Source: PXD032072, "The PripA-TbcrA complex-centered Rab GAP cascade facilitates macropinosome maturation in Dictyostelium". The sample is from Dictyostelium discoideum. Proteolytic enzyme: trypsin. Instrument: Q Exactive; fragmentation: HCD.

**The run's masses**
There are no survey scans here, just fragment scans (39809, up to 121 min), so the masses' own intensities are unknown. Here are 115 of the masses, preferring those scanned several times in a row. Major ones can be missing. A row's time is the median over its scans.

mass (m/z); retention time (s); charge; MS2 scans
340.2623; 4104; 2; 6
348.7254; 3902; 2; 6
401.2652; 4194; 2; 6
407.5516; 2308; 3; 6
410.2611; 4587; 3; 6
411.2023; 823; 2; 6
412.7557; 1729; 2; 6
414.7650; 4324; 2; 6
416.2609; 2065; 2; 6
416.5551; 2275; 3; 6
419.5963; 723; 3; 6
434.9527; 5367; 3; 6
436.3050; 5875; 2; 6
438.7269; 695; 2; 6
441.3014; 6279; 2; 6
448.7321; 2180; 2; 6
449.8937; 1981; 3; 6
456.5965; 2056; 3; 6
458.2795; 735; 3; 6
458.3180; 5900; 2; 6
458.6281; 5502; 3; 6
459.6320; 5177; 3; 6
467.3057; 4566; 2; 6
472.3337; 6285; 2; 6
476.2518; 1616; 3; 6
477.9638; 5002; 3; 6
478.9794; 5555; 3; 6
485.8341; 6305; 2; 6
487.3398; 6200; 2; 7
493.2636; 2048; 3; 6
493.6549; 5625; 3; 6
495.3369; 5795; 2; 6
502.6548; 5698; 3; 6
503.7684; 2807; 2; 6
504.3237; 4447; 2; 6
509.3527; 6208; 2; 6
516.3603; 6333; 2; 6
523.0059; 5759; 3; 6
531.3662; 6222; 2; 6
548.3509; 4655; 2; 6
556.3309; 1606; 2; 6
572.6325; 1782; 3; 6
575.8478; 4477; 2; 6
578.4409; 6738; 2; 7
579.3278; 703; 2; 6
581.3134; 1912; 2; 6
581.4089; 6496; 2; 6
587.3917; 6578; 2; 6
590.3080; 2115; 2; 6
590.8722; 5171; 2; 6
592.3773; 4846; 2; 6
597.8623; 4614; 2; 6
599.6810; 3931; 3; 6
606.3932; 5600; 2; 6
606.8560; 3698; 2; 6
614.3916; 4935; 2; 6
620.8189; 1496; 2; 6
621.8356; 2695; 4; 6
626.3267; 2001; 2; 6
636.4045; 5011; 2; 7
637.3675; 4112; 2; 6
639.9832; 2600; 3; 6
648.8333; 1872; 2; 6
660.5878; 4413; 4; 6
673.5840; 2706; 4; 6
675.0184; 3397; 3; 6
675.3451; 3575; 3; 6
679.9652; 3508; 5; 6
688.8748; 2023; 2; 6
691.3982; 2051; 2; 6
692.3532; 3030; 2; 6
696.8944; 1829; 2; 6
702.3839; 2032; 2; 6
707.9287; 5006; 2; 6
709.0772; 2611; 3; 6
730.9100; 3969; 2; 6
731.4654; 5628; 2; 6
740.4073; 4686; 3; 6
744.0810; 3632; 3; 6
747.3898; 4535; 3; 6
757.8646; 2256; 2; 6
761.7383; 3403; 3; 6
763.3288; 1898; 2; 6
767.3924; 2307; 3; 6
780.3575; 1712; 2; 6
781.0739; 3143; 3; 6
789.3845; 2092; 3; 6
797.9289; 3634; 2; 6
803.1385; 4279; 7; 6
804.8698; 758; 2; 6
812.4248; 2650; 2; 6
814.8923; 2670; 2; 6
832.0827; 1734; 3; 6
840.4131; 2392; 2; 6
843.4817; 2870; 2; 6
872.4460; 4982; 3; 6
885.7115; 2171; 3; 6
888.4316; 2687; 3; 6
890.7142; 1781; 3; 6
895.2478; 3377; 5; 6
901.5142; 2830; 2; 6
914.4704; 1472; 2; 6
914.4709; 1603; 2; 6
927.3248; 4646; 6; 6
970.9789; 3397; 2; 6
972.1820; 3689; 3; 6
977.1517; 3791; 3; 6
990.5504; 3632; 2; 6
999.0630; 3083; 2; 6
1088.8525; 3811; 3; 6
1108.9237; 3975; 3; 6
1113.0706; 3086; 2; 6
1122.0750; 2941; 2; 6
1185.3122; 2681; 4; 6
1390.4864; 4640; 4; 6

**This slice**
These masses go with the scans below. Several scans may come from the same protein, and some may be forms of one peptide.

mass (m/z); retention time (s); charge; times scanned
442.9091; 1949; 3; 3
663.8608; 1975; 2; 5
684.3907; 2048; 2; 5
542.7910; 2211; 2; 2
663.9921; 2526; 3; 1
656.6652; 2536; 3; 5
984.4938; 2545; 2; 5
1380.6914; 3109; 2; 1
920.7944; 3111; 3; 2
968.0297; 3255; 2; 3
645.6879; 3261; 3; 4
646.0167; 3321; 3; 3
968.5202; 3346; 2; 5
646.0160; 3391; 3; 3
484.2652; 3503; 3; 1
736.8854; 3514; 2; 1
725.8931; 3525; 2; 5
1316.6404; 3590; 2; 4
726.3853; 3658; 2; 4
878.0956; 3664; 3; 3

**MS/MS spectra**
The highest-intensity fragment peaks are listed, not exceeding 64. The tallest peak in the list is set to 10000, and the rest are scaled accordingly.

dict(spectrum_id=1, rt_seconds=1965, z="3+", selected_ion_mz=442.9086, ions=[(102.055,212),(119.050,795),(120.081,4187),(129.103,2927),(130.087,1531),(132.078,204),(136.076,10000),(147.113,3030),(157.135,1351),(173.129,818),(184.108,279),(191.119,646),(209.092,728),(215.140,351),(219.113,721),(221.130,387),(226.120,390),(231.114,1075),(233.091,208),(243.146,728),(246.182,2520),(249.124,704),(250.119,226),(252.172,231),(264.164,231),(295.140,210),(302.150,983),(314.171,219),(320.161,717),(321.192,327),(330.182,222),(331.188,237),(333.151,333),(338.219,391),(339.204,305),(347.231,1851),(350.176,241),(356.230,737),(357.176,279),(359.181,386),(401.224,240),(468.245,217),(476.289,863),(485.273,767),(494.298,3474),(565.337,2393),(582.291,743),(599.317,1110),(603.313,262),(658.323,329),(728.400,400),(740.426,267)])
Assigned peaks: y1 +K 147.11, y2 +V 246.18, y3 +T 347.23, y4 +F 494.30, y5 +A 565.34, y6 +Y 728.40, b2 +NK 243.15, b3 +L 356.23, b4 +E 485.27, b5 +N 599.32, y1-H2O 129.10, y1-NH3 130.09, y4-H2O 476.29, b2-NH3 226.12, b3-H2O 338.22, b3-NH3 339.20, b4-NH3 468.25, b5-NH3 582.29, int. AF-CO 191.12, int. AF 219.11, int. FT-CO 221.13, int. FT-H2O 231.11, int. FT 249.12, int. AFT-H2O 302.15, int. AFT 320.16, int. LEN 357.18, immonium E 102.06, immonium F 120.08, immonium Y 136.08
Best hit: NKLENYAFTVK
Conf.: confident, 99%
Source protein: Heat shock cognate 70 kDa protein 1 (hspB, P36415)

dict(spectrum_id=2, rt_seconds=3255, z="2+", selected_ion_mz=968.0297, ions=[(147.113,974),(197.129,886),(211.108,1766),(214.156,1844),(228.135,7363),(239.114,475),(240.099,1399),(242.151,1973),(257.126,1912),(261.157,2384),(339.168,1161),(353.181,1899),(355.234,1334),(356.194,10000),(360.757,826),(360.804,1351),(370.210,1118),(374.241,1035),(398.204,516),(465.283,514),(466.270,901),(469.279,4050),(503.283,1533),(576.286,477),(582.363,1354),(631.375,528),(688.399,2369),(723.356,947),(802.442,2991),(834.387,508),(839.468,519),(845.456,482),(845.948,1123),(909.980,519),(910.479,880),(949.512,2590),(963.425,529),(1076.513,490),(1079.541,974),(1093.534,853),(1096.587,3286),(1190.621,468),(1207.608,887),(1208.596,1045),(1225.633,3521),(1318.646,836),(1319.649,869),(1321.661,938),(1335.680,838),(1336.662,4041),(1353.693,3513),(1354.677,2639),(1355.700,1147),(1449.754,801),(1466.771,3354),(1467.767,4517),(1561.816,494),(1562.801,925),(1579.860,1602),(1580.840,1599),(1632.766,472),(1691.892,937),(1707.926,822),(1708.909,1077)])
Assigned peaks: y1 +K 147.11, y2 +N 261.16, y3 +L 374.24, y4 +E 503.28, y5 +K 631.38, y6 +G 688.40, y7 +N 802.44, y8 +F 949.51, y9 +F 1096.59, y10 +E 1225.63, y11 +Q 1353.69, y12 +L 1466.77, y13 +L 1579.86, y14 +Q 1707.93, b2 +VQ 228.14, b3 +Q 356.19, b4 +L 469.28, b5 +L 582.36, b7 +QE 839.47, b13 1561.82, y9-NH3 1079.54, y10-H2O 1207.61, y10-NH3 1208.60, y11-H2O 1335.68, y11-NH3 1336.66, y12-NH3 1449.75, y13-NH3 1562.80, y14-H2O++ 845.46, y14-NH3++ 845.95, y15-NH3++ 909.98, b2-NH3 211.11, b3-NH3 339.17, int. QL-CO 214.16, int. QL 242.15, int. QQ 257.13, int. QLL 355.23, int. QQL 370.21, y15-NH3++ isotope 910.48, y12 isotope 1467.77
Best hit: VQQLLQEFFNGKELNK
Conf.: confident, 99%
Source protein: Heat shock cognate 70 kDa protein 1 (hspB, P36415)

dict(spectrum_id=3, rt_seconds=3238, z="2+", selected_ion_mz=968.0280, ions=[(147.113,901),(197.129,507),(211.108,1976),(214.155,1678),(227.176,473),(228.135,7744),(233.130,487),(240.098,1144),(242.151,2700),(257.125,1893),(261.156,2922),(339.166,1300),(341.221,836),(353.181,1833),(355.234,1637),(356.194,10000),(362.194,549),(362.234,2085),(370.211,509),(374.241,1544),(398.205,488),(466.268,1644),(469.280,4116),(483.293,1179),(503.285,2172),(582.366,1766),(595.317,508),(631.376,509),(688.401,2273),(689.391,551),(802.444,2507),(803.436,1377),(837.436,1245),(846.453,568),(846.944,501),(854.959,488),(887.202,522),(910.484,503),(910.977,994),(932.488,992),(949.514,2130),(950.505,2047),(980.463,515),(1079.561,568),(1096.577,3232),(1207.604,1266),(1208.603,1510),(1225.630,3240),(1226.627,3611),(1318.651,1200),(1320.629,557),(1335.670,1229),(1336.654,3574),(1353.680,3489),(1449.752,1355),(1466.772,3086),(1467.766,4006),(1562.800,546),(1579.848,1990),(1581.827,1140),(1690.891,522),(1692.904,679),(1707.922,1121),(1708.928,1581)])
Same precursor as scan 2 and at about the same time. Recurring here: scan 2's y7, y8, y9, y10, y11, y12, y13 and y14.
Assigned peaks: y1 +K 147.11, y2 +N 261.16, y3 +L 374.24, y4 +E 503.29, y5 +K 631.38, y6 +G 688.40, y7 +N 802.44, y8 +F 949.51, y9 +F 1096.58, y10 +E 1225.63, y11 +Q 1353.68, y12 +L 1466.77, y13 +L 1579.85, y14 +Q 1707.92, b2 +VQ 228.14, b3 +Q 356.19, b4 +L 469.28, b5 +L 582.37, y8-NH3 932.49, y9-NH3 1079.56, y10-H2O 1207.60, y10-NH3 1208.60, y11-H2O 1335.67, y11-NH3 1336.65, y12-NH3 1449.75, y14-NH3 1690.89, b2-NH3 211.11, b3-NH3 339.17, int. QL-CO 214.16, int. LL 227.18, int. QL 242.15, int. QQ 257.13, int. QLL 355.23, int. QQL 370.21, int. QQLL 483.29, y10 isotope 1226.63, y12 isotope 1467.77, y14 isotope 1708.93
Best hit: VQQLLQEFFNGKELNK
Conf.: confident, 99%
Source protein: Heat shock cognate 70 kDa protein 1 (hspB, P36415)

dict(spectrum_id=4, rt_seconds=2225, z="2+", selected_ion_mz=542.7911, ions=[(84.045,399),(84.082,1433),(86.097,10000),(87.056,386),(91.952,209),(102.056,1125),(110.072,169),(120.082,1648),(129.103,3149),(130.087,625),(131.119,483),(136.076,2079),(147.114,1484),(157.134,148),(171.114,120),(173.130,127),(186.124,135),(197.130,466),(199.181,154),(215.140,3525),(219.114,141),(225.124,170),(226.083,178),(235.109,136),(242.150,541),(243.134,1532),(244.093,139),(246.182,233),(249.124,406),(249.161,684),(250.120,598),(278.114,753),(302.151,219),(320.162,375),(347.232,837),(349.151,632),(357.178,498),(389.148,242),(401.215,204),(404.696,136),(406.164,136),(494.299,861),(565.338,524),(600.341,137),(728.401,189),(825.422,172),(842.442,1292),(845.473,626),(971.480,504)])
Compared with scan 1, the neutral mass is about 242.14 Da lighter. The peaks in common include that scan's y1, y2, y3, y4, y5 and y6. Moved by the same mass: scan 1's b4 to 243.13 (b2 here), b5 to 357.18 (b3 here).
Assigned peaks: y1 +K 147.11, y2 +V 246.18, y3 +T 347.23, y4 +F 494.30, y5 +A 565.34, y6 +Y 728.40, y7 +N 842.44, y8 +E 971.48, b2 +LE 243.13, b3 +N 357.18, y1-H2O 129.10, y1-NH3 130.09, y7-NH3 825.42, b2-H2O 225.12, a2 215.14, int. AF 219.11, int. EN-H2O 226.08, int. YA 235.11, int. EN 244.09, int. FT 249.12, int. NY-CO 250.12, int. NY 278.11, int. AFT-H2O 302.15, int. AFT 320.16, int. NYA 349.15, immonium E-H2O 84.05, immonium K-NH3 84.08, immonium L/I 86.10, immonium N 87.06, immonium E 102.06, immonium F 120.08, immonium Y 136.08
Best hit: LENYAFTVK
Conf.: confident, 99%
Source protein: Heat shock cognate 70 kDa protein 1 (hspB, P36415)

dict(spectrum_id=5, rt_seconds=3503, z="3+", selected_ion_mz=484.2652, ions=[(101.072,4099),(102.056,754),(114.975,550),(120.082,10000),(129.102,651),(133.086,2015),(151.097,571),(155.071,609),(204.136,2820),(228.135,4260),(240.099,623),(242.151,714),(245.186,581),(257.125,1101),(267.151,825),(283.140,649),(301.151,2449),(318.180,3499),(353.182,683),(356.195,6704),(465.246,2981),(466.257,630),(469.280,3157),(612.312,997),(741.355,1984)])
Relative to scan 3, this peptide measures about 484.27 Da lighter. Recurring here: that scan's b2, b3 and b4. Moved by the same mass: that scan's y6 to 204.14 (y2 here), y7 to 318.18 (y3 here), y8 to 465.25 (y4 here), y9 to 612.31 (y5 here), y10 to 741.36 (y6 here).
Assigned peaks: y2 +GK 204.14, y3 +N 318.18, y4 +F 465.25, y5 +F 612.31, y6 +E 741.36, b2 +VQ 228.14, b3 +Q 356.20, b4 +L 469.28, y1-H2O 129.10, y3-NH3 301.15, int. QL 242.15, int. QQ 257.13, immonium Q 101.07, immonium E 102.06, immonium F 120.08
Best hit: VQQLLQEFFNGK
Conf.: confident, 99%
Source protein: Heat shock cognate 70 kDa protein 1 (hspB, P36415)

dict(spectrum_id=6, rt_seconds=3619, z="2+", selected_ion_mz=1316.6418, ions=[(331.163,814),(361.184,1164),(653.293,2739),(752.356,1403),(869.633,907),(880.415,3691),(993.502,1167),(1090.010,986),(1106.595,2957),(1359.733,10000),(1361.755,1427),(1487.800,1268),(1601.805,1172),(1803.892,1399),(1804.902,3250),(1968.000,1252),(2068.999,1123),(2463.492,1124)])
Assigned peaks: y3 +GER 361.18, y5 +YE 653.29, y6 +V 752.36, y7 +Q 880.42, y8 +I 993.50, y9 +L 1106.60, y12 +PGV 1359.73, y13 +Q 1487.80, y14 +N 1601.81, y16 +SD 1803.89, b3 +TQT 331.16
Best hit: TQTFSTYSDNQPGVLIQVYEGER
Conf.: confident, 99%
Source protein: Heat shock cognate 70 kDa protein 1 (hspB, P36415)

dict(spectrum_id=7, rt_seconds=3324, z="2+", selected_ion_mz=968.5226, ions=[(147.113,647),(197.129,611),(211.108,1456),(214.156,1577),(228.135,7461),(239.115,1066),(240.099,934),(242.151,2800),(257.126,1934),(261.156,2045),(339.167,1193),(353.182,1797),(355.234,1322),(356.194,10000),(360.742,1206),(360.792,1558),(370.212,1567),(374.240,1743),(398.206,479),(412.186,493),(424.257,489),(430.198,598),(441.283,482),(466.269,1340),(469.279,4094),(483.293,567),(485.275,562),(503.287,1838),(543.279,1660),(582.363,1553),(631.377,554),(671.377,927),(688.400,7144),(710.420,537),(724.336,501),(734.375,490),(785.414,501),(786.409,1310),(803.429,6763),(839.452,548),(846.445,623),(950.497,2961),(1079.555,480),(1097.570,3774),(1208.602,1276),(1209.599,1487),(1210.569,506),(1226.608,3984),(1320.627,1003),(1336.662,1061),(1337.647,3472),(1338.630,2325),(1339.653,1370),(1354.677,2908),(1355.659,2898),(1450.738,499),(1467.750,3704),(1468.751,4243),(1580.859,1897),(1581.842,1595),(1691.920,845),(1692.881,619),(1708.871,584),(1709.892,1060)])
Compared with scan 2, this peptide measures about 0.99 Da heavier. Recurring here: that scan's b4, b5, y1, y2, y3, y4, y5 and y6. Shifted by that mass: scan 2's y7 to 803.43, y8 to 950.50, y9 to 1097.57, y10 to 1226.61, y11 to 1354.68.
Assigned peaks: y1 +K 147.11, y2 +N 261.16, y3 +L 374.24, y4 +E 503.29, y5 +K 631.38, y6 +G 688.40, y7 +N(deam) 803.43, y8 +F 950.50, y9 +F 1097.57, y10 +E 1226.61, y11 +Q 1354.68, y12 +L 1467.75, y12++ 734.38, b2 +VQ 228.14, b3 +Q 356.19, b4 +L 469.28, b5 +L 582.36, b6 +Q 710.42, y4-H2O 485.28, y6-NH3 671.38, y7-H2O 785.41, y7-NH3 786.41, y9-H2O 1079.56, y10-H2O 1208.60, y11-H2O 1336.66, y11-NH3 1337.65, y12-NH3 1450.74, y14-NH3++ 846.45, b2-NH3 211.11, b3-NH3 339.17, a4 441.28, int. QL-CO 214.16, int. QL 242.15, int. QQ 257.13, int. QLL 355.23, int. QQL 370.21, int. QQLL 483.29, y10-H2O isotope 1209.60, y12 isotope 1468.75
Best hit: VQQLLQEFFN(deam)GKELNK
Conf.: confident, 99%
Source protein: Heat shock cognate 70 kDa protein 1 (hspB, P36415)

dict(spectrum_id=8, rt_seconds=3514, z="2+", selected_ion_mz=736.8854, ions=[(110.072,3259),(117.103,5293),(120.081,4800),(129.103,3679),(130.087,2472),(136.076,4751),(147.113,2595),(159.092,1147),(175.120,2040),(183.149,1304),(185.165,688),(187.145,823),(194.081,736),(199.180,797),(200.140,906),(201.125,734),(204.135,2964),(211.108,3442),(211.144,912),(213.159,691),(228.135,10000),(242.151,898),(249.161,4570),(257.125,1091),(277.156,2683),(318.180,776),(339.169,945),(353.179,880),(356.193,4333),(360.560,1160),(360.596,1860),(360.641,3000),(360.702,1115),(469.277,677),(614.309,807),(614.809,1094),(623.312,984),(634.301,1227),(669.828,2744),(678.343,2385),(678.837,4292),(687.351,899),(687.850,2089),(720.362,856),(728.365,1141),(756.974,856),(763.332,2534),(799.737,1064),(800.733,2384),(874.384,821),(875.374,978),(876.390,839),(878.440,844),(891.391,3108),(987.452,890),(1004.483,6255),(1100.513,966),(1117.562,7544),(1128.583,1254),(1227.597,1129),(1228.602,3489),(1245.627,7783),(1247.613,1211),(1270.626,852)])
Against scan 5, the neutral mass is about 21.98 Da heavier. The peaks in common include scan 5's b2, b3, b4, y2 and y3. Moved by the same mass: that scan's y6 to 763.33.
Assigned peaks: y1 +K 147.11, y2 +G 204.14, y3 +N 318.18, y6 +E(na)FF 763.33, y7 +Q 891.39, y8 +L 1004.48, y9 +L 1117.56, y10 +Q 1245.63, y10++ 623.31, y11++ +Q 687.35, b2 +VQ 228.14, b3 +Q 356.19, b4 +L 469.28, y1-H2O 129.10, y1-NH3 130.09, y7-NH3 874.38, y8-NH3 987.45, y10-NH3 1228.60, y10-H2O++ 614.31, y10-NH3++ 614.81, y11-H2O++ 678.34, y11-NH3++ 678.84, b2-NH3 211.11, b3-NH3 339.17, a2 200.14, prec-NH3++ 728.37, int. QL 242.15, int. QQ 257.13, immonium F 120.08
Best hit: VQQLLQEFFNGK + a sodium ion in place of a proton (+21.982 Da) (site open)
Conf.: probable, 90%
Source protein: Heat shock cognate 70 kDa protein 1 (hspB, P36415)

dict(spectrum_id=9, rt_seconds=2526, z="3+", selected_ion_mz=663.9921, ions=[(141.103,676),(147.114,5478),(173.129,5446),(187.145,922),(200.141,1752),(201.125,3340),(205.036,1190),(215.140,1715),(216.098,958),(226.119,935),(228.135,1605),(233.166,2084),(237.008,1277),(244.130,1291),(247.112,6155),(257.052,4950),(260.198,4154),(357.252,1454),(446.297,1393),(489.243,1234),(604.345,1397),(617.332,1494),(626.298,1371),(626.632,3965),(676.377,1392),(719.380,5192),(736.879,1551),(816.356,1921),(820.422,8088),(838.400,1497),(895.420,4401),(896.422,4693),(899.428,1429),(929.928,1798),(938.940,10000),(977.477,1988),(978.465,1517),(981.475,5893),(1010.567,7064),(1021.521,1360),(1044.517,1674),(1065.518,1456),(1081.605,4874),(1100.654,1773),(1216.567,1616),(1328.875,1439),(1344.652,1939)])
Assigned peaks: y1 +K 147.11, y2 +L 260.20, y4 +SV 446.30, y12 1344.65, y13++ +K 736.88, y16++ +DSD 895.42, y17++ +S 938.94, y17+++ 626.30, b2 +IS 201.13, b15++ 816.36, y4-NH3++ 215.14, y17-H2O++ 929.93, a2 173.13
Best hit: ISDSDKSTIESETESVLK plus a sodium ion in place of a proton (+21.982 Da), site not determined
Conf.: probable, 90%
Source protein: Heat shock cognate 70 kDa protein 1 (hspB, P36415)

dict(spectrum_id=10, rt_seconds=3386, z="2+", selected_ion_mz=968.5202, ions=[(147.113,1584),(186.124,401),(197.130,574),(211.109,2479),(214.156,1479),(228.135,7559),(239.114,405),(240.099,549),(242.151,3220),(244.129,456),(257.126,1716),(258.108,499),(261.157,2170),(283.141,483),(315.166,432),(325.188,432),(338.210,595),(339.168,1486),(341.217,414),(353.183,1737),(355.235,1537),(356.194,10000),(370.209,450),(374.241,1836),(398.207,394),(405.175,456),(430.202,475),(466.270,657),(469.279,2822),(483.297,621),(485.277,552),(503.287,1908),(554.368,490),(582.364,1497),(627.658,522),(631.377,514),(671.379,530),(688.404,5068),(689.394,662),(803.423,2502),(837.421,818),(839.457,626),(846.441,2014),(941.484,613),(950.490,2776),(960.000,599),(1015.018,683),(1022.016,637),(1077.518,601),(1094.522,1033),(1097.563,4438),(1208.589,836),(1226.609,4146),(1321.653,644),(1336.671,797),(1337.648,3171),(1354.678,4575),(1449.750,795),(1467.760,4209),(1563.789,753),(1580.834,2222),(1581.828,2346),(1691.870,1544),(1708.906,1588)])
The same precursor as scan 7. The peaks in common include that scan's y5, y6, y7, y8, y9, y10, y11 and y12.
Assigned peaks: y1 +K 147.11, y2 +N 261.16, y3 +L 374.24, y4 +E 503.29, y5 +K 631.38, y6 +G 688.40, y7 +N(deam) 803.42, y8 +F 950.49, y9 +F 1097.56, y10 +E 1226.61, y11 +Q 1354.68, y12 +L 1467.76, y13 +L 1580.83, y14 +Q 1708.91, b2 +VQ 228.14, b3 +Q 356.19, b4 +L 469.28, b5 +L 582.36, b7 +QE 839.46, y2-NH3 244.13, y4-H2O 485.28, y6-NH3 671.38, y10-H2O 1208.59, y11-H2O 1336.67, y11-NH3 1337.65, y12-H2O 1449.75, y13-NH3 1563.79, y14-NH3 1691.87, y14-NH3++ 846.44, b2-NH3 211.11, b3-NH3 339.17, a5 554.37, prec-NH3++ 960.00, int. GK 186.12, int. QL-CO 214.16, int. QE-H2O 240.10, int. QL 242.15, int. QQ 257.13, int. QE 258.11, int. GKE 315.17, int. QLL 355.24, int. QQL 370.21, int. QQLL 483.30, y13 isotope 1581.83
Best hit: VQQLLQEFFN(deam)GKELNK
Conf.: confident, 98%
Source protein: Heat shock cognate 70 kDa protein 1 (hspB, P36415)

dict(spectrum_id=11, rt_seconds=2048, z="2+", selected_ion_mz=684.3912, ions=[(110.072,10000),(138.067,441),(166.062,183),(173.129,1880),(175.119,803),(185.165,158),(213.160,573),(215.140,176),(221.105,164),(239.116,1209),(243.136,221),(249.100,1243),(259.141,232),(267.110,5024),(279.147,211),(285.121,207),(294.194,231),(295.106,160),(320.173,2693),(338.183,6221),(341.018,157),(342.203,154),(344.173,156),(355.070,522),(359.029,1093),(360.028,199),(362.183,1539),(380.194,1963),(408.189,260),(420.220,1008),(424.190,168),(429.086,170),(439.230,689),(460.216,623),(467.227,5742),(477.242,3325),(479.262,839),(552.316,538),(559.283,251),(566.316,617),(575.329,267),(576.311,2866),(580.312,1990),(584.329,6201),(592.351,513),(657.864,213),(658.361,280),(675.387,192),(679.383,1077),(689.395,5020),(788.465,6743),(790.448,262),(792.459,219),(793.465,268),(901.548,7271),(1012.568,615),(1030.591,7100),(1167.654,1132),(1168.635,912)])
Assigned peaks: y1 +R 175.12, y4 +GST 420.22, y5 +G 477.24, y6 +V 576.31, y7 +L 689.40, y8 +V 788.47, y9 +I 901.55, y10 +E 1030.59, y11 +H 1167.65, y11++ 584.33, b3 +SIH 338.18, b4 +E 467.23, b5 +I 580.31, b6 +V 679.38, b7 +L 792.46, y2-NH3 259.14, y5-NH3 460.22, y6-NH3 559.28, y11-H2O++ 575.33, b3-H2O 320.17, a2 173.13, a4 439.23, a5 552.32, prec-H2O++ 675.39, int. IV-CO 185.17, int. IV 213.16, int. EI-CO 215.14, int. HE-CO 239.12, int. EI 243.14, int. HE-H2O 249.10, int. HE 267.11, int. EIV 342.20, int. IHE-H2O 362.18, int. IHE 380.19, int. HEIV 479.26, immonium H 110.07
Best hit: SIHEIVLVGGSTR
Conf.: confident, 99%
Source protein: Heat shock cognate 70 kDa protein 1 (hspB, P36415)

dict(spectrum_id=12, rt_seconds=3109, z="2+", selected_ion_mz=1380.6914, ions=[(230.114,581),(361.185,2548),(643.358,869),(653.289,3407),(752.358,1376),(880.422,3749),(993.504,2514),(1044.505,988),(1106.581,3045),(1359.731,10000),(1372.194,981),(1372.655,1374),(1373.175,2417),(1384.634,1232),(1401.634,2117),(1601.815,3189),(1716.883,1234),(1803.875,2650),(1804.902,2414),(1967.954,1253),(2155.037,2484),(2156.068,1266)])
Relative to scan 6, this peptide measures about 128.10 Da heavier. Recurring here: scan 6's y5, y6, y7, y8, y9, y12, y14 and y16.
Assigned peaks: y3 +GER 361.19, y5 +YE 653.29, y6 +V 752.36, y7 +Q 880.42, y8 +I 993.50, y9 +L 1106.58, y12 +PGV 1359.73, y14 +NQ 1601.82, y15 +D 1716.88, y16 +S 1803.88, y19 +STY 2155.04, b9 1044.51, b12 +DNQ 1401.63, int. TQ 230.11
Best hit: KTQTFSTYSDNQPGVLIQVYEGER
Conf.: probable, 90%
Source protein: Heat shock cognate 70 kDa protein 1 (hspB, P36415)

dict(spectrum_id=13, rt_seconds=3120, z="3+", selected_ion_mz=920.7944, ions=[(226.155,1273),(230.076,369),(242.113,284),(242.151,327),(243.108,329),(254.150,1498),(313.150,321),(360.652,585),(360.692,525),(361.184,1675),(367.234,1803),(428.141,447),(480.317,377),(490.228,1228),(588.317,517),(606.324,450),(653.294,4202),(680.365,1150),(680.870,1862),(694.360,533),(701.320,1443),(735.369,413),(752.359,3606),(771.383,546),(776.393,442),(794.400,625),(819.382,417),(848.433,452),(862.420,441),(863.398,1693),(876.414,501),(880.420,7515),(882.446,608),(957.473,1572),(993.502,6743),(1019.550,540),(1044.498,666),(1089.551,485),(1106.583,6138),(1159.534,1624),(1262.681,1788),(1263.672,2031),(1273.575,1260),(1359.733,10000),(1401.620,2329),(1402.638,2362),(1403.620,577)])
Same neutral mass as scan 12, at another charge and at about the same time. Recurring here: scan 12's b12, y3, y5, y6, y7, y8, y9 and y12.
Assigned peaks: y3 +GER 361.18, y4 +E 490.23, y5 +Y 653.29, y6 +V 752.36, y7 +Q 880.42, y8 +I 993.50, y9 +L 1106.58, y11 +GV 1262.68, y12 +P 1359.73, y12++ 680.37, b5 606.32, b7 +ST 794.40, b8 +Y 957.47, b9 +S 1044.50, b10 +D 1159.53, b11 +N 1273.58, b12 +Q 1401.62, b12++ 701.32, y7-H2O 862.42, y7-NH3 863.40, y9-NH3 1089.55, b5-H2O 588.32, b7-H2O 776.39, b15-NH3++ 819.38, int. DN 230.08, int. IQ 242.15, int. NQ 243.11, int. PGV 254.15, int. PGVL 367.23, int. PGVLI 480.32, y12++ isotope 680.87
Best hit: KTQTFSTYSDNQPGVLIQVYEGER
Conf.: confident, 99%
Source protein: Heat shock cognate 70 kDa protein 1 (hspB, P36415)

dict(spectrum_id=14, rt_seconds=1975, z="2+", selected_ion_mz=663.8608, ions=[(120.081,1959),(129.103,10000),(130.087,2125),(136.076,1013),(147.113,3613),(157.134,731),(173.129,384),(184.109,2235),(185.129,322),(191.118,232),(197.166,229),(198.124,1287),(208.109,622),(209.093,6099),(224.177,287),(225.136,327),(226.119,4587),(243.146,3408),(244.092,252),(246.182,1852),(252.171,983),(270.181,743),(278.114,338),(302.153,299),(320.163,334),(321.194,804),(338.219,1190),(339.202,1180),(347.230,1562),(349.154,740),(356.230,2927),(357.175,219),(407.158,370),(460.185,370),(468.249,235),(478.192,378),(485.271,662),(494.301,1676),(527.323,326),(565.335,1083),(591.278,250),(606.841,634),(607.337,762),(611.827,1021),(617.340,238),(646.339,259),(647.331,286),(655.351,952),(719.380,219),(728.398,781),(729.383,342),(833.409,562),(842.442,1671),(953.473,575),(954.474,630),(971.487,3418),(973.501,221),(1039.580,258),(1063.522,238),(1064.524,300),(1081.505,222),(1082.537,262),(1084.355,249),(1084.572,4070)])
Same neutral mass as scan 1, at another charge and at about the same time. Recurring here: that scan's b3, b4, y1, y2, y3, y4, y5 and y6.
Assigned peaks: y1 +K 147.11, y2 +V 246.18, y3 +T 347.23, y4 +F 494.30, y5 +A 565.34, y6 +Y 728.40, y7 +N 842.44, y8 +E 971.49, y9 +L 1084.57, y10++ +K 606.84, b2 +NK 243.15, b3 +L 356.23, b4 +E 485.27, b7 +NYA 833.41, y1-H2O 129.10, y1-NH3 130.09, y8-H2O 953.47, b2-H2O 225.14, b2-NH3 226.12, b3-H2O 338.22, b3-NH3 339.20, b4-NH3 468.25, b9-H2O 1063.52, prec-NH3++ 655.35, int. EN 244.09, int. NY 278.11, int. AFT-H2O 302.15, int. AFT 320.16, int. NYA 349.15, int. LEN 357.18, int. ENY 407.16, int. ENYA 478.19, immonium F 120.08, immonium Y 136.08, y10++ isotope 607.34, y8-H2O isotope 954.47, b9-H2O isotope 1064.52
Best hit: NKLENYAFTVK
Conf.: confident, 99%
Source protein: Heat shock cognate 70 kDa protein 1 (hspB, P36415)

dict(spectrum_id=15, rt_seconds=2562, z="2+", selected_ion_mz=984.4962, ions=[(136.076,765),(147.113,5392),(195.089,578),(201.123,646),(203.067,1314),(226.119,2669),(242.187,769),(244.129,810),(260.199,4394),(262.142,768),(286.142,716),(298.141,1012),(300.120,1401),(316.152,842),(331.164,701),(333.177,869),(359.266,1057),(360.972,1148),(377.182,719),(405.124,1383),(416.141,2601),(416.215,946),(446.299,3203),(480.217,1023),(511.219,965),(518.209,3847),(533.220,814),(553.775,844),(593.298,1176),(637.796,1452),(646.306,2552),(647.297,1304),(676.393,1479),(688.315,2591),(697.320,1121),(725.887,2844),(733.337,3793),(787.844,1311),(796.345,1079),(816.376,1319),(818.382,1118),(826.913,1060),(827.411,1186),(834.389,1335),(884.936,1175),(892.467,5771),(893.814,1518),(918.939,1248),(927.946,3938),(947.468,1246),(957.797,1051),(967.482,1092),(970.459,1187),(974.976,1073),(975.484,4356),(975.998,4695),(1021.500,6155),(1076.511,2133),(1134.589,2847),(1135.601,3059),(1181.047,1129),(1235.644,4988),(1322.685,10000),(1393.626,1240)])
Compared with scan 9, the neutral mass is about 21.98 Da lighter. Recurring here: scan 9's b2, y1, y2 and y4. Moved by the same mass, divided by the ion's charge: scan 9's y12 to 1322.69, y13++ to 725.89, y17++ to 927.95.
Assigned peaks: y1 +K 147.11, y2 +L 260.20, y3 +V 359.27, y4 +S 446.30, y6 +TE 676.39, y8 +SE 892.47, y9 +E 1021.50, y10 +I 1134.59, y11 +T 1235.64, y12 +S 1322.69, y13++ +K 725.89, y15++ +SD 826.91, y17++ +SD 927.95, b2 +IS 201.12, b3 +D 316.15, b5 +SD 518.21, b6 +K 646.31, b7 +S 733.34, b8 +T 834.39, b9 +I 947.47, b10 +E 1076.51, b13 +SET 1393.63, b13++ 697.32, y2-H2O 242.19, y17-H2O++ 918.94, b3-H2O 298.14, b8-H2O 816.38, b12-H2O++ 637.80, b13-H2O++ 688.32, b15-H2O++ 796.35, prec-H2O++ 975.48, int. SD 203.07, int. DK 244.13, int. SDK 331.16, int. SDSD 405.12, y15++ isotope 827.41, y10 isotope 1135.60
Best hit: ISDSDKSTIESETESVLK
Conf.: confident, 99%
Source protein: Heat shock cognate 70 kDa protein 1 (hspB, P36415)

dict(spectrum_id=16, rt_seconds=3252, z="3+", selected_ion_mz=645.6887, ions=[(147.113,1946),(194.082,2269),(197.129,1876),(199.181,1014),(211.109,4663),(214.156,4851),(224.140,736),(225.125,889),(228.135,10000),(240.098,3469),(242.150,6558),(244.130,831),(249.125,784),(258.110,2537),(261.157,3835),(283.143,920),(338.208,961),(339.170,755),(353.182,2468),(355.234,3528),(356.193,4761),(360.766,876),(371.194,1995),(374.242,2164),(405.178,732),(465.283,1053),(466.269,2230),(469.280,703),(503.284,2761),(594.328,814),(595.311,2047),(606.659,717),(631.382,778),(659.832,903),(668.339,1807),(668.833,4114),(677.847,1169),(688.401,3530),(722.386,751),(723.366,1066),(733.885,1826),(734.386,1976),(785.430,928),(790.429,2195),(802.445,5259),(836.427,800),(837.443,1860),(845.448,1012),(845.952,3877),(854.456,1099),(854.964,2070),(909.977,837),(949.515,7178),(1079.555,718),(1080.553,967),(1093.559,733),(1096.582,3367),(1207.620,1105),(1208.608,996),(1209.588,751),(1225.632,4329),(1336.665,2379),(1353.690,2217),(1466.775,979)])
The same neutral mass as scan 2, in a different charge state and at about the same time. Shared peaks include that scan's y5, y6, y7, y8, y9, y10, y11 and y12.
Assigned peaks: y1 +K 147.11, y2 +N 261.16, y3 +L 374.24, y4 +E 503.28, y5 +K 631.38, y6 +G 688.40, y7 +N 802.45, y8 +F 949.52, y9 +F 1096.58, y10 +E 1225.63, y11 +Q 1353.69, y12 +L 1466.78, y12++ 733.89, y13++ +L 790.43, y14++ +Q 854.46, b2 +VQ 228.14, b3 +Q 356.19, b4 +L 469.28, y2-NH3 244.13, y7-NH3 785.43, y9-NH3 1079.56, y10-H2O 1207.62, y10-NH3 1208.61, y11-NH3 1336.67, y11-H2O++ 668.34, y11-NH3++ 668.83, y14-H2O++ 845.45, y14-NH3++ 845.95, y15-NH3++ 909.98, b2-NH3 211.11, b3-NH3 339.17, int. QL-CO 214.16, int. QE-H2O 240.10, int. QL 242.15, int. QE 258.11, int. LQE-H2O 353.18, int. QLL 355.23, int. LQE 371.19, int. QEF 405.18, y12++ isotope 734.39, y14++ isotope 854.96, y9-NH3 isotope 1080.55
Best hit: VQQLLQEFFNGKELNK
Conf.: confident, 99%
Source protein: Heat shock cognate 70 kDa protein 1 (hspB, P36415)

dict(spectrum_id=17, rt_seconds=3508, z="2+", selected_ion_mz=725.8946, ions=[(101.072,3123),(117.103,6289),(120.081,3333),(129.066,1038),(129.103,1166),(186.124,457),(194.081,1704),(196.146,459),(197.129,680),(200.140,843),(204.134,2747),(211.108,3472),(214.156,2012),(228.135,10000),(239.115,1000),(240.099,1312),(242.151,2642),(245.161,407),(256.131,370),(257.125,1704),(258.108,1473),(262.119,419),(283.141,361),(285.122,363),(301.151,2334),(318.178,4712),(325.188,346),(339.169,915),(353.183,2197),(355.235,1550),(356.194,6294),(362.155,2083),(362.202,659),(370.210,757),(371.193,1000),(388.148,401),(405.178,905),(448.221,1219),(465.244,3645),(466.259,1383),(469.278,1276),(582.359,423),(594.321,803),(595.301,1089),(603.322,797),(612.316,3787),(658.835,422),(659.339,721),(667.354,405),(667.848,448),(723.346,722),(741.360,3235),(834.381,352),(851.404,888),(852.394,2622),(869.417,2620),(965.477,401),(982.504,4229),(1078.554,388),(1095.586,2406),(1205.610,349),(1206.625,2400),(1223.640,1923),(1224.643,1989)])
Same neutral mass as scan 5, at another charge and at about the same time. The peaks in common include scan 5's b2, b3, b4, y2, y3, y4, y5 and y6.
Assigned peaks: y2 +GK 204.13, y3 +N 318.18, y4 +F 465.24, y5 +F 612.32, y6 +E 741.36, y7 +Q 869.42, y8 +L 982.50, y9 +L 1095.59, y10 +Q 1223.64, b2 +VQ 228.14, b3 +Q 356.19, b4 +L 469.28, b5 +L 582.36, y1-H2O 129.10, y2-H2O 186.12, y3-NH3 301.15, y4-NH3 448.22, y6-H2O 723.35, y7-H2O 851.40, y7-NH3 852.39, y8-NH3 965.48, y9-NH3 1078.55, y10-NH3 1206.63, y10-H2O++ 603.32, y11-H2O++ 667.35, y11-NH3++ 667.85, b2-NH3 211.11, b3-NH3 339.17, a2 200.14, int. QL-CO 214.16, int. QE-H2O 240.10, int. QL 242.15, int. QQ 257.13, int. QE 258.11, int. FN 262.12, int. LQE-H2O 353.18, int. QLL 355.24, int. QQL 370.21, int. LQE 371.19, int. QEF 405.18, immonium Q 101.07, immonium F 120.08, y10 isotope 1224.64
Best hit: VQQLLQEFFNGK
Conf.: confident, 99%
Source protein: Heat shock cognate 70 kDa protein 1 (hspB, P36415)

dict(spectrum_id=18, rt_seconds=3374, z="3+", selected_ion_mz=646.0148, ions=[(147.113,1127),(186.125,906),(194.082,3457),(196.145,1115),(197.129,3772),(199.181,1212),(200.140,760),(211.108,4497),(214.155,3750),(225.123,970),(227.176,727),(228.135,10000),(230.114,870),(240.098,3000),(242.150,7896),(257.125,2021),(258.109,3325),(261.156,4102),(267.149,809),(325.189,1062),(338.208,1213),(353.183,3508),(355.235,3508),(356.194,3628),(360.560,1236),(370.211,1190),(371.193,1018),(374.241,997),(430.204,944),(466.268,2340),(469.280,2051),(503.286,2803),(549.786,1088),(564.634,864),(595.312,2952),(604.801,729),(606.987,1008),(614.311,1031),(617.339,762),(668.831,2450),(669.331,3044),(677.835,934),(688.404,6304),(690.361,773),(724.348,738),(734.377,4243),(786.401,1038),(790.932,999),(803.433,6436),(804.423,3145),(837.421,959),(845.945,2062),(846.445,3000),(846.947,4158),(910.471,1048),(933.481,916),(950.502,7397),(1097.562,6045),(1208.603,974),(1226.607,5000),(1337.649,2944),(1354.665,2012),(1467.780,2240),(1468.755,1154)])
Same neutral mass as scan 10, in a different charge state and at about the same time. Recurring here: that scan's y3, y4, y6, y7, y8, y9, y10 and y11.
Assigned peaks: y1 +K 147.11, y2 +N 261.16, y3 +L 374.24, y4 +E 503.29, y6 +GK 688.40, y7 +N(deam) 803.43, y8 +F 950.50, y9 +F 1097.56, y10 +E 1226.61, y11 +Q 1354.67, y11++ 677.84, y12++ +L 734.38, y13++ +L 790.93, b2 +VQ 228.14, b3 +Q 356.19, b4 +L 469.28, y7-NH3 786.40, y8-NH3 933.48, y10-H2O 1208.60, y10-H2O++ 604.80, y11-NH3 1337.65, y11-H2O++ 668.83, y11-NH3++ 669.33, y14-H2O++ 845.95, y14-NH3++ 846.45, y15-NH3++ 910.47, b2-NH3 211.11, a2 200.14, int. GK 186.13, int. LL-CO 199.18, int. QL-CO 214.16, int. LL 227.18, int. QE-CO 230.11, int. QE-H2O 240.10, int. QL 242.15, int. QQ 257.13, int. QE 258.11, int. LQE-H2O 353.18, int. QLL 355.24, int. QQL 370.21, int. LQE 371.19, y14-NH3++ isotope 846.95
Best hit: VQQLLQEFFN(deam)GKELNK
Conf.: confident, 99%
Source protein: Heat shock cognate 70 kDa protein 1 (hspB, P36415)

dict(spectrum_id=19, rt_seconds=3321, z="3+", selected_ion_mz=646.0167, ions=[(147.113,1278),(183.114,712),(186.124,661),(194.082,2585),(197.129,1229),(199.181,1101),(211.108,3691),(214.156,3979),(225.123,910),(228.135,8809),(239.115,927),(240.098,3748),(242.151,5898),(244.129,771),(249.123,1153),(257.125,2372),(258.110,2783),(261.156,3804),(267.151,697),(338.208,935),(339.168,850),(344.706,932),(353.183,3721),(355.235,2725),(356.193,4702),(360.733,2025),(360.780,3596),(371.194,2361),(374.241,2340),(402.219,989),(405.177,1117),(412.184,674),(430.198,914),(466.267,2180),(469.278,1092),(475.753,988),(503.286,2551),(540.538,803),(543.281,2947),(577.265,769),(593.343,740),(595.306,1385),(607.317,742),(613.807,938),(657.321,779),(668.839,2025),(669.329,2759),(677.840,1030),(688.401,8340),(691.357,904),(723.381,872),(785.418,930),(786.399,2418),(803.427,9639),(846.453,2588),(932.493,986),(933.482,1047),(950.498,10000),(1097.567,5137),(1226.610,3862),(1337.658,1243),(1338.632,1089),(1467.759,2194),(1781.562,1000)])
Same neutral mass as scan 7, in a different charge state and at about the same time. Recurring here: that scan's y3, y4, y6, y7, y8, y9, y10 and y12.
Assigned peaks: y1 +K 147.11, y2 +N 261.16, y3 +L 374.24, y4 +E 503.29, y6 +GK 688.40, y6++ 344.71, y7 +N(deam) 803.43, y7++ 402.22, y8 +F 950.50, y8++ 475.75, y9 +F 1097.57, y10 +E 1226.61, y10++ 613.81, y11++ +Q 677.84, y12 +L 1467.76, b2 +VQ 228.14, b3 +Q 356.19, b4 +L 469.28, y2-NH3 244.13, y7-H2O 785.42, y7-NH3 786.40, y8-H2O 932.49, y11-H2O++ 668.84, y11-NH3++ 669.33, b2-NH3 211.11, b3-NH3 339.17, int. GK 186.12, int. QL-CO 214.16, int. QE-H2O 240.10, int. QL 242.15, int. QQ 257.13, int. QE 258.11, int. LQE-H2O 353.18, int. QLL 355.24, int. LQE 371.19, int. QEF 405.18, int. N(deam)GKE 430.20
Best hit: VQQLLQEFFN(deam)GKELNK
Conf.: confident, 99%
Source protein: Heat shock cognate 70 kDa protein 1 (hspB, P36415)

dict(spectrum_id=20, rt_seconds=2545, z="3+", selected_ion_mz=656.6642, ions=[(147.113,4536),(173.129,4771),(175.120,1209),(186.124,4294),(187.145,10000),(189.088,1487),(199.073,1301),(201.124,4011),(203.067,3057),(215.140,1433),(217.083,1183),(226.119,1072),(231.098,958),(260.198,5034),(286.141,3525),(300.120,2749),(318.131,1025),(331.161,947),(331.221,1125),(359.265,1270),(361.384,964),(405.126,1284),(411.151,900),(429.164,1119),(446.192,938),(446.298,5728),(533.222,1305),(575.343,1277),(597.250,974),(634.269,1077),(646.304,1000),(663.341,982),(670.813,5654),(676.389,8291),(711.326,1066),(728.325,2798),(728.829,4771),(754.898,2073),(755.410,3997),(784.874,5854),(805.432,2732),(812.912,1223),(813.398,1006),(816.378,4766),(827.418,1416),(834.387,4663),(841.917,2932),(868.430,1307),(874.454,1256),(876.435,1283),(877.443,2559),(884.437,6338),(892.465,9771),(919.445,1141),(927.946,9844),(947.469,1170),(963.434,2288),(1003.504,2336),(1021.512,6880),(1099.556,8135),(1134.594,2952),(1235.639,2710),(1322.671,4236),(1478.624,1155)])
Same neutral mass as scan 15, at another charge and at about the same time. Recurring here: scan 15's y4, y6, y8, y9, y10, y11, y12 and y17++.
Assigned peaks: y1 +K 147.11, y2 +L 260.20, y3 +V 359.27, y4 +S 446.30, y5 +E 575.34, y6 +T 676.39, y7 +E 805.43, y8 +S 892.47, y9 +E 1021.51, y10 +I 1134.59, y11 +T 1235.64, y12 +S 1322.67, y16++ 884.44, y17++ +S 927.95, b2 +IS 201.12, b6 646.30, b8 +ST 834.39, b9 +I 947.47, y4-NH3++ 215.14, y8-H2O 874.45, y9-H2O 1003.50, b8-H2O 816.38, a2 173.13, int. ST 189.09, int. ES-H2O 199.07, int. SD 203.07, int. ES 217.08, int. ET 231.10, int. SET-H2O 300.12, int. SET 318.13, int. SDK 331.16, int. SDSD 405.13, int. DSDK 446.19
Best hit: ISDSDKSTIESETESVLK
Conf.: confident, 99%
Source protein: Heat shock cognate 70 kDa protein 1 (hspB, P36415)

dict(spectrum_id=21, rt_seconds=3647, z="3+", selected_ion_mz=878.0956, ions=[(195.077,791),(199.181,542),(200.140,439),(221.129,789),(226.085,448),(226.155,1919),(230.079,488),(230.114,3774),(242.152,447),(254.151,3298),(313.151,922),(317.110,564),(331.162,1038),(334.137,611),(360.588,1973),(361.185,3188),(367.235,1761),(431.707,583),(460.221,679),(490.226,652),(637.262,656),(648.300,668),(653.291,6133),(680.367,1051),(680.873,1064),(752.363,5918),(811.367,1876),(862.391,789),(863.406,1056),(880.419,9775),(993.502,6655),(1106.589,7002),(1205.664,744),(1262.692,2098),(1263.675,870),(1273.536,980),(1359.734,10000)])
Same neutral mass as scan 6, at another charge and at about the same time. Recurring here: that scan's b3, y3, y5, y6, y7, y8, y9 and y12.
Assigned peaks: y3 +GER 361.19, y4 +E 490.23, y5 +Y 653.29, y6 +V 752.36, y7 +Q 880.42, y8 +I 993.50, y9 +L 1106.59, y10 +V 1205.66, y11 +G 1262.69, y12 +P 1359.73, y12++ 680.37, b2 +TQ 230.11, b3 +T 331.16, b11 1273.54, y7-H2O++ 431.71, b3-H2O 313.15, b4-H2O 460.22, b6-H2O 648.30, b7-H2O 811.37, int. DN 230.08, int. IQ 242.15, int. PGV 254.15, int. SDN 317.11, int. PGVL 367.24, y12++ isotope 680.87
Best hit: TQTFSTYSDNQPGVLIQVYEGER
Conf.: confident, 99%
Source protein: Heat shock cognate 70 kDa protein 1 (hspB, P36415)

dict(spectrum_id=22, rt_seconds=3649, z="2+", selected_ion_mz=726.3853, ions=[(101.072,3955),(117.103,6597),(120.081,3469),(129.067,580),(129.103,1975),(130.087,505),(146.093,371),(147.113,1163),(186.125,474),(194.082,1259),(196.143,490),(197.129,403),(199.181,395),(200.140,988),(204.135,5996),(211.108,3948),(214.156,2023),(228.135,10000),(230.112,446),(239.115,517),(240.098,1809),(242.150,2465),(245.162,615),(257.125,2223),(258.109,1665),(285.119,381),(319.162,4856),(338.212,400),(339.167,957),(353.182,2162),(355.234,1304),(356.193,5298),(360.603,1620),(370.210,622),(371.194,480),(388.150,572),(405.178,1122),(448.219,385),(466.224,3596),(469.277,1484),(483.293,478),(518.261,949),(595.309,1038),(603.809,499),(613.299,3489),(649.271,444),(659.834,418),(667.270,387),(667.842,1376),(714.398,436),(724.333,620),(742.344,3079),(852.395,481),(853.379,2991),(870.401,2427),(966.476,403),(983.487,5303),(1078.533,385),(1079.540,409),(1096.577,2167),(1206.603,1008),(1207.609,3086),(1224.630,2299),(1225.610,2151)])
Relative to scan 17, this peptide measures about 0.98 Da heavier. The peaks in common include scan 17's b2, b3, b4 and y2. Shifted by that mass: scan 17's y3 to 319.16, y5 to 613.30, y6 to 742.34, y7 to 870.40, y8 to 983.49.
Assigned peaks: y1 +K 147.11, y2 +G 204.14, y3 +N(deam) 319.16, y5 +FF 613.30, y6 +E 742.34, y7 +Q 870.40, y8 +L 983.49, y9 +L 1096.58, y10 +Q 1224.63, b2 +VQ 228.14, b3 +Q 356.19, b4 +L 469.28, y1-H2O 129.10, y1-NH3 130.09, y2-H2O 186.13, y4-H2O 448.22, y6-H2O 724.33, y7-H2O 852.40, y7-NH3 853.38, y9-NH3 1079.54, y10-NH3 1207.61, y10-H2O++ 603.81, y11-H2O++ 667.84, b2-NH3 211.11, b3-NH3 339.17, a2 200.14, int. QL-CO 214.16, int. QE-CO 230.11, int. QE-H2O 240.10, int. QL 242.15, int. QQ 257.13, int. QE 258.11, int. LQE-H2O 353.18, int. QLL 355.23, int. QQL 370.21, int. LQE 371.19, int. QEF 405.18, int. QQLL 483.29, int. LQEF 518.26, immonium Q 101.07, immonium F 120.08
Best hit: VQQLLQEFFN(deam)GK
Conf.: confident, 99%
Source protein: Heat shock cognate 70 kDa protein 1 (hspB, P36415)

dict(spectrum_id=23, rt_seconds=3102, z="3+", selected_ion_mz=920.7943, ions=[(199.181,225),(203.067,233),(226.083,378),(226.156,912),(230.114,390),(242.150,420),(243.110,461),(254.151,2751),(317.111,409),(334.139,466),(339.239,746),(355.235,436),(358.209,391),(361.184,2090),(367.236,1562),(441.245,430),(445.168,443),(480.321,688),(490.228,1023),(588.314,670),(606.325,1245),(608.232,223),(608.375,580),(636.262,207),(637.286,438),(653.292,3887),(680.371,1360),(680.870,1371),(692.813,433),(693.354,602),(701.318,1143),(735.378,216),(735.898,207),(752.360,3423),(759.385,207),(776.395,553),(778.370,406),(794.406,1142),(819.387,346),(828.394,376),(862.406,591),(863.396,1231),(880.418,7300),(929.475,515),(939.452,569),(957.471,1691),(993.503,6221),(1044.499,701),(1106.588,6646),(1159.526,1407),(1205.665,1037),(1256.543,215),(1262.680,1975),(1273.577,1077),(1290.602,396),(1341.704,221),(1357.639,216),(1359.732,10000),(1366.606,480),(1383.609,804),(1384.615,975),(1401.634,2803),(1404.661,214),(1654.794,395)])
Same precursor as scan 13 and at about the same time. The peaks in common include scan 13's y5, y6, y7, y8, y9, y11, y12 and y12++.
Assigned peaks: y3 +GER 361.18, y4 +E 490.23, y5 +Y 653.29, y6 +V 752.36, y7 +Q 880.42, y8 +I 993.50, y9 +L 1106.59, y10 +V 1205.67, y11 +G 1262.68, y12 +P 1359.73, y12++ 680.37, b3 +KTQ 358.21, b5 +TF 606.33, b6 +S 693.35, b7 +T 794.41, b8 +Y 957.47, b9 +S 1044.50, b10 +D 1159.53, b11 +N 1273.58, b11++ 637.29, b12 +Q 1401.63, b12++ 701.32, b15 +PGV 1654.79, y5-NH3 636.26, y7-H2O 862.41, y7-NH3 863.40, b4-H2O 441.25, b5-H2O 588.31, b7-H2O 776.40, b8-H2O 939.45, b11-NH3 1256.54, b12-H2O 1383.61, b12-NH3 1384.62, b12-NH3++ 692.81, b15-NH3++ 819.39, a8 929.48, int. SD 203.07, int. TQ 230.11, int. IQ 242.15, int. NQ 243.11, int. PGV 254.15, int. SDN 317.11, int. LIQ 355.24, int. PGVL 367.24, int. SDNQ 445.17, int. PGVLI 480.32, int. PGVLIQ 608.38, y12++ isotope 680.87
Best hit: KTQTFSTYSDNQPGVLIQVYEGER
Conf.: confident, 99%
Source protein: Heat shock cognate 70 kDa protein 1 (hspB, P36415)

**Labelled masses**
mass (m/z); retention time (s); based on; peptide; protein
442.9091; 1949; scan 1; NKLENYAFTVK; hspB
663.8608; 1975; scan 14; NKLENYAFTVK; hspB
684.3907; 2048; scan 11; SIHEIVLVGGSTR; hspB
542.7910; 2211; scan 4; LENYAFTVK; hspB
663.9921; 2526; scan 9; ISDSDKSTIESETESVLK with a sodium ion in place of a proton (+21.982 Da) (unlocalised); hspB
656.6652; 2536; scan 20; ISDSDKSTIESETESVLK; hspB
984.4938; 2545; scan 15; ISDSDKSTIESETESVLK; hspB
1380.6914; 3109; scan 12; KTQTFSTYSDNQPGVLIQVYEGER; hspB
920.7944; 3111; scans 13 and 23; KTQTFSTYSDNQPGVLIQVYEGER; hspB
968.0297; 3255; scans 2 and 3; VQQLLQEFFNGKELNK; hspB
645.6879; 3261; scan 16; VQQLLQEFFNGKELNK; hspB
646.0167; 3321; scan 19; VQQLLQEFFN(deam)GKELNK; hspB
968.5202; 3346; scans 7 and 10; VQQLLQEFFN(deam)GKELNK; hspB
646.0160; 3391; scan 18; VQQLLQEFFN(deam)GKELNK; hspB
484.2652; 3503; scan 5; VQQLLQEFFNGK; hspB
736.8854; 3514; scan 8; VQQLLQEFFNGK with a sodium ion in place of a proton (+21.982 Da) (unlocalised); hspB
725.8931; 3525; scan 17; VQQLLQEFFNGK; hspB
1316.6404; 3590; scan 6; TQTFSTYSDNQPGVLIQVYEGER; hspB
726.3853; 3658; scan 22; VQQLLQEFFN(deam)GK; hspB
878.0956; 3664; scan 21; TQTFSTYSDNQPGVLIQVYEGER; hspB

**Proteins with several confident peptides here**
- Scans 1, 2, 3, 4, 5, 6, 7, 8, 9, 10, 11, 12, 13, 14, 15, 16, 17, 18, 19, 20, 21, 22 and 23: 8 peptides of Heat shock cognate 70 kDa protein 1 (hspB, P36415). These scans cover residues 328-340, 344-359, 422-445, 538-548 and 560-577 of its 640 residues.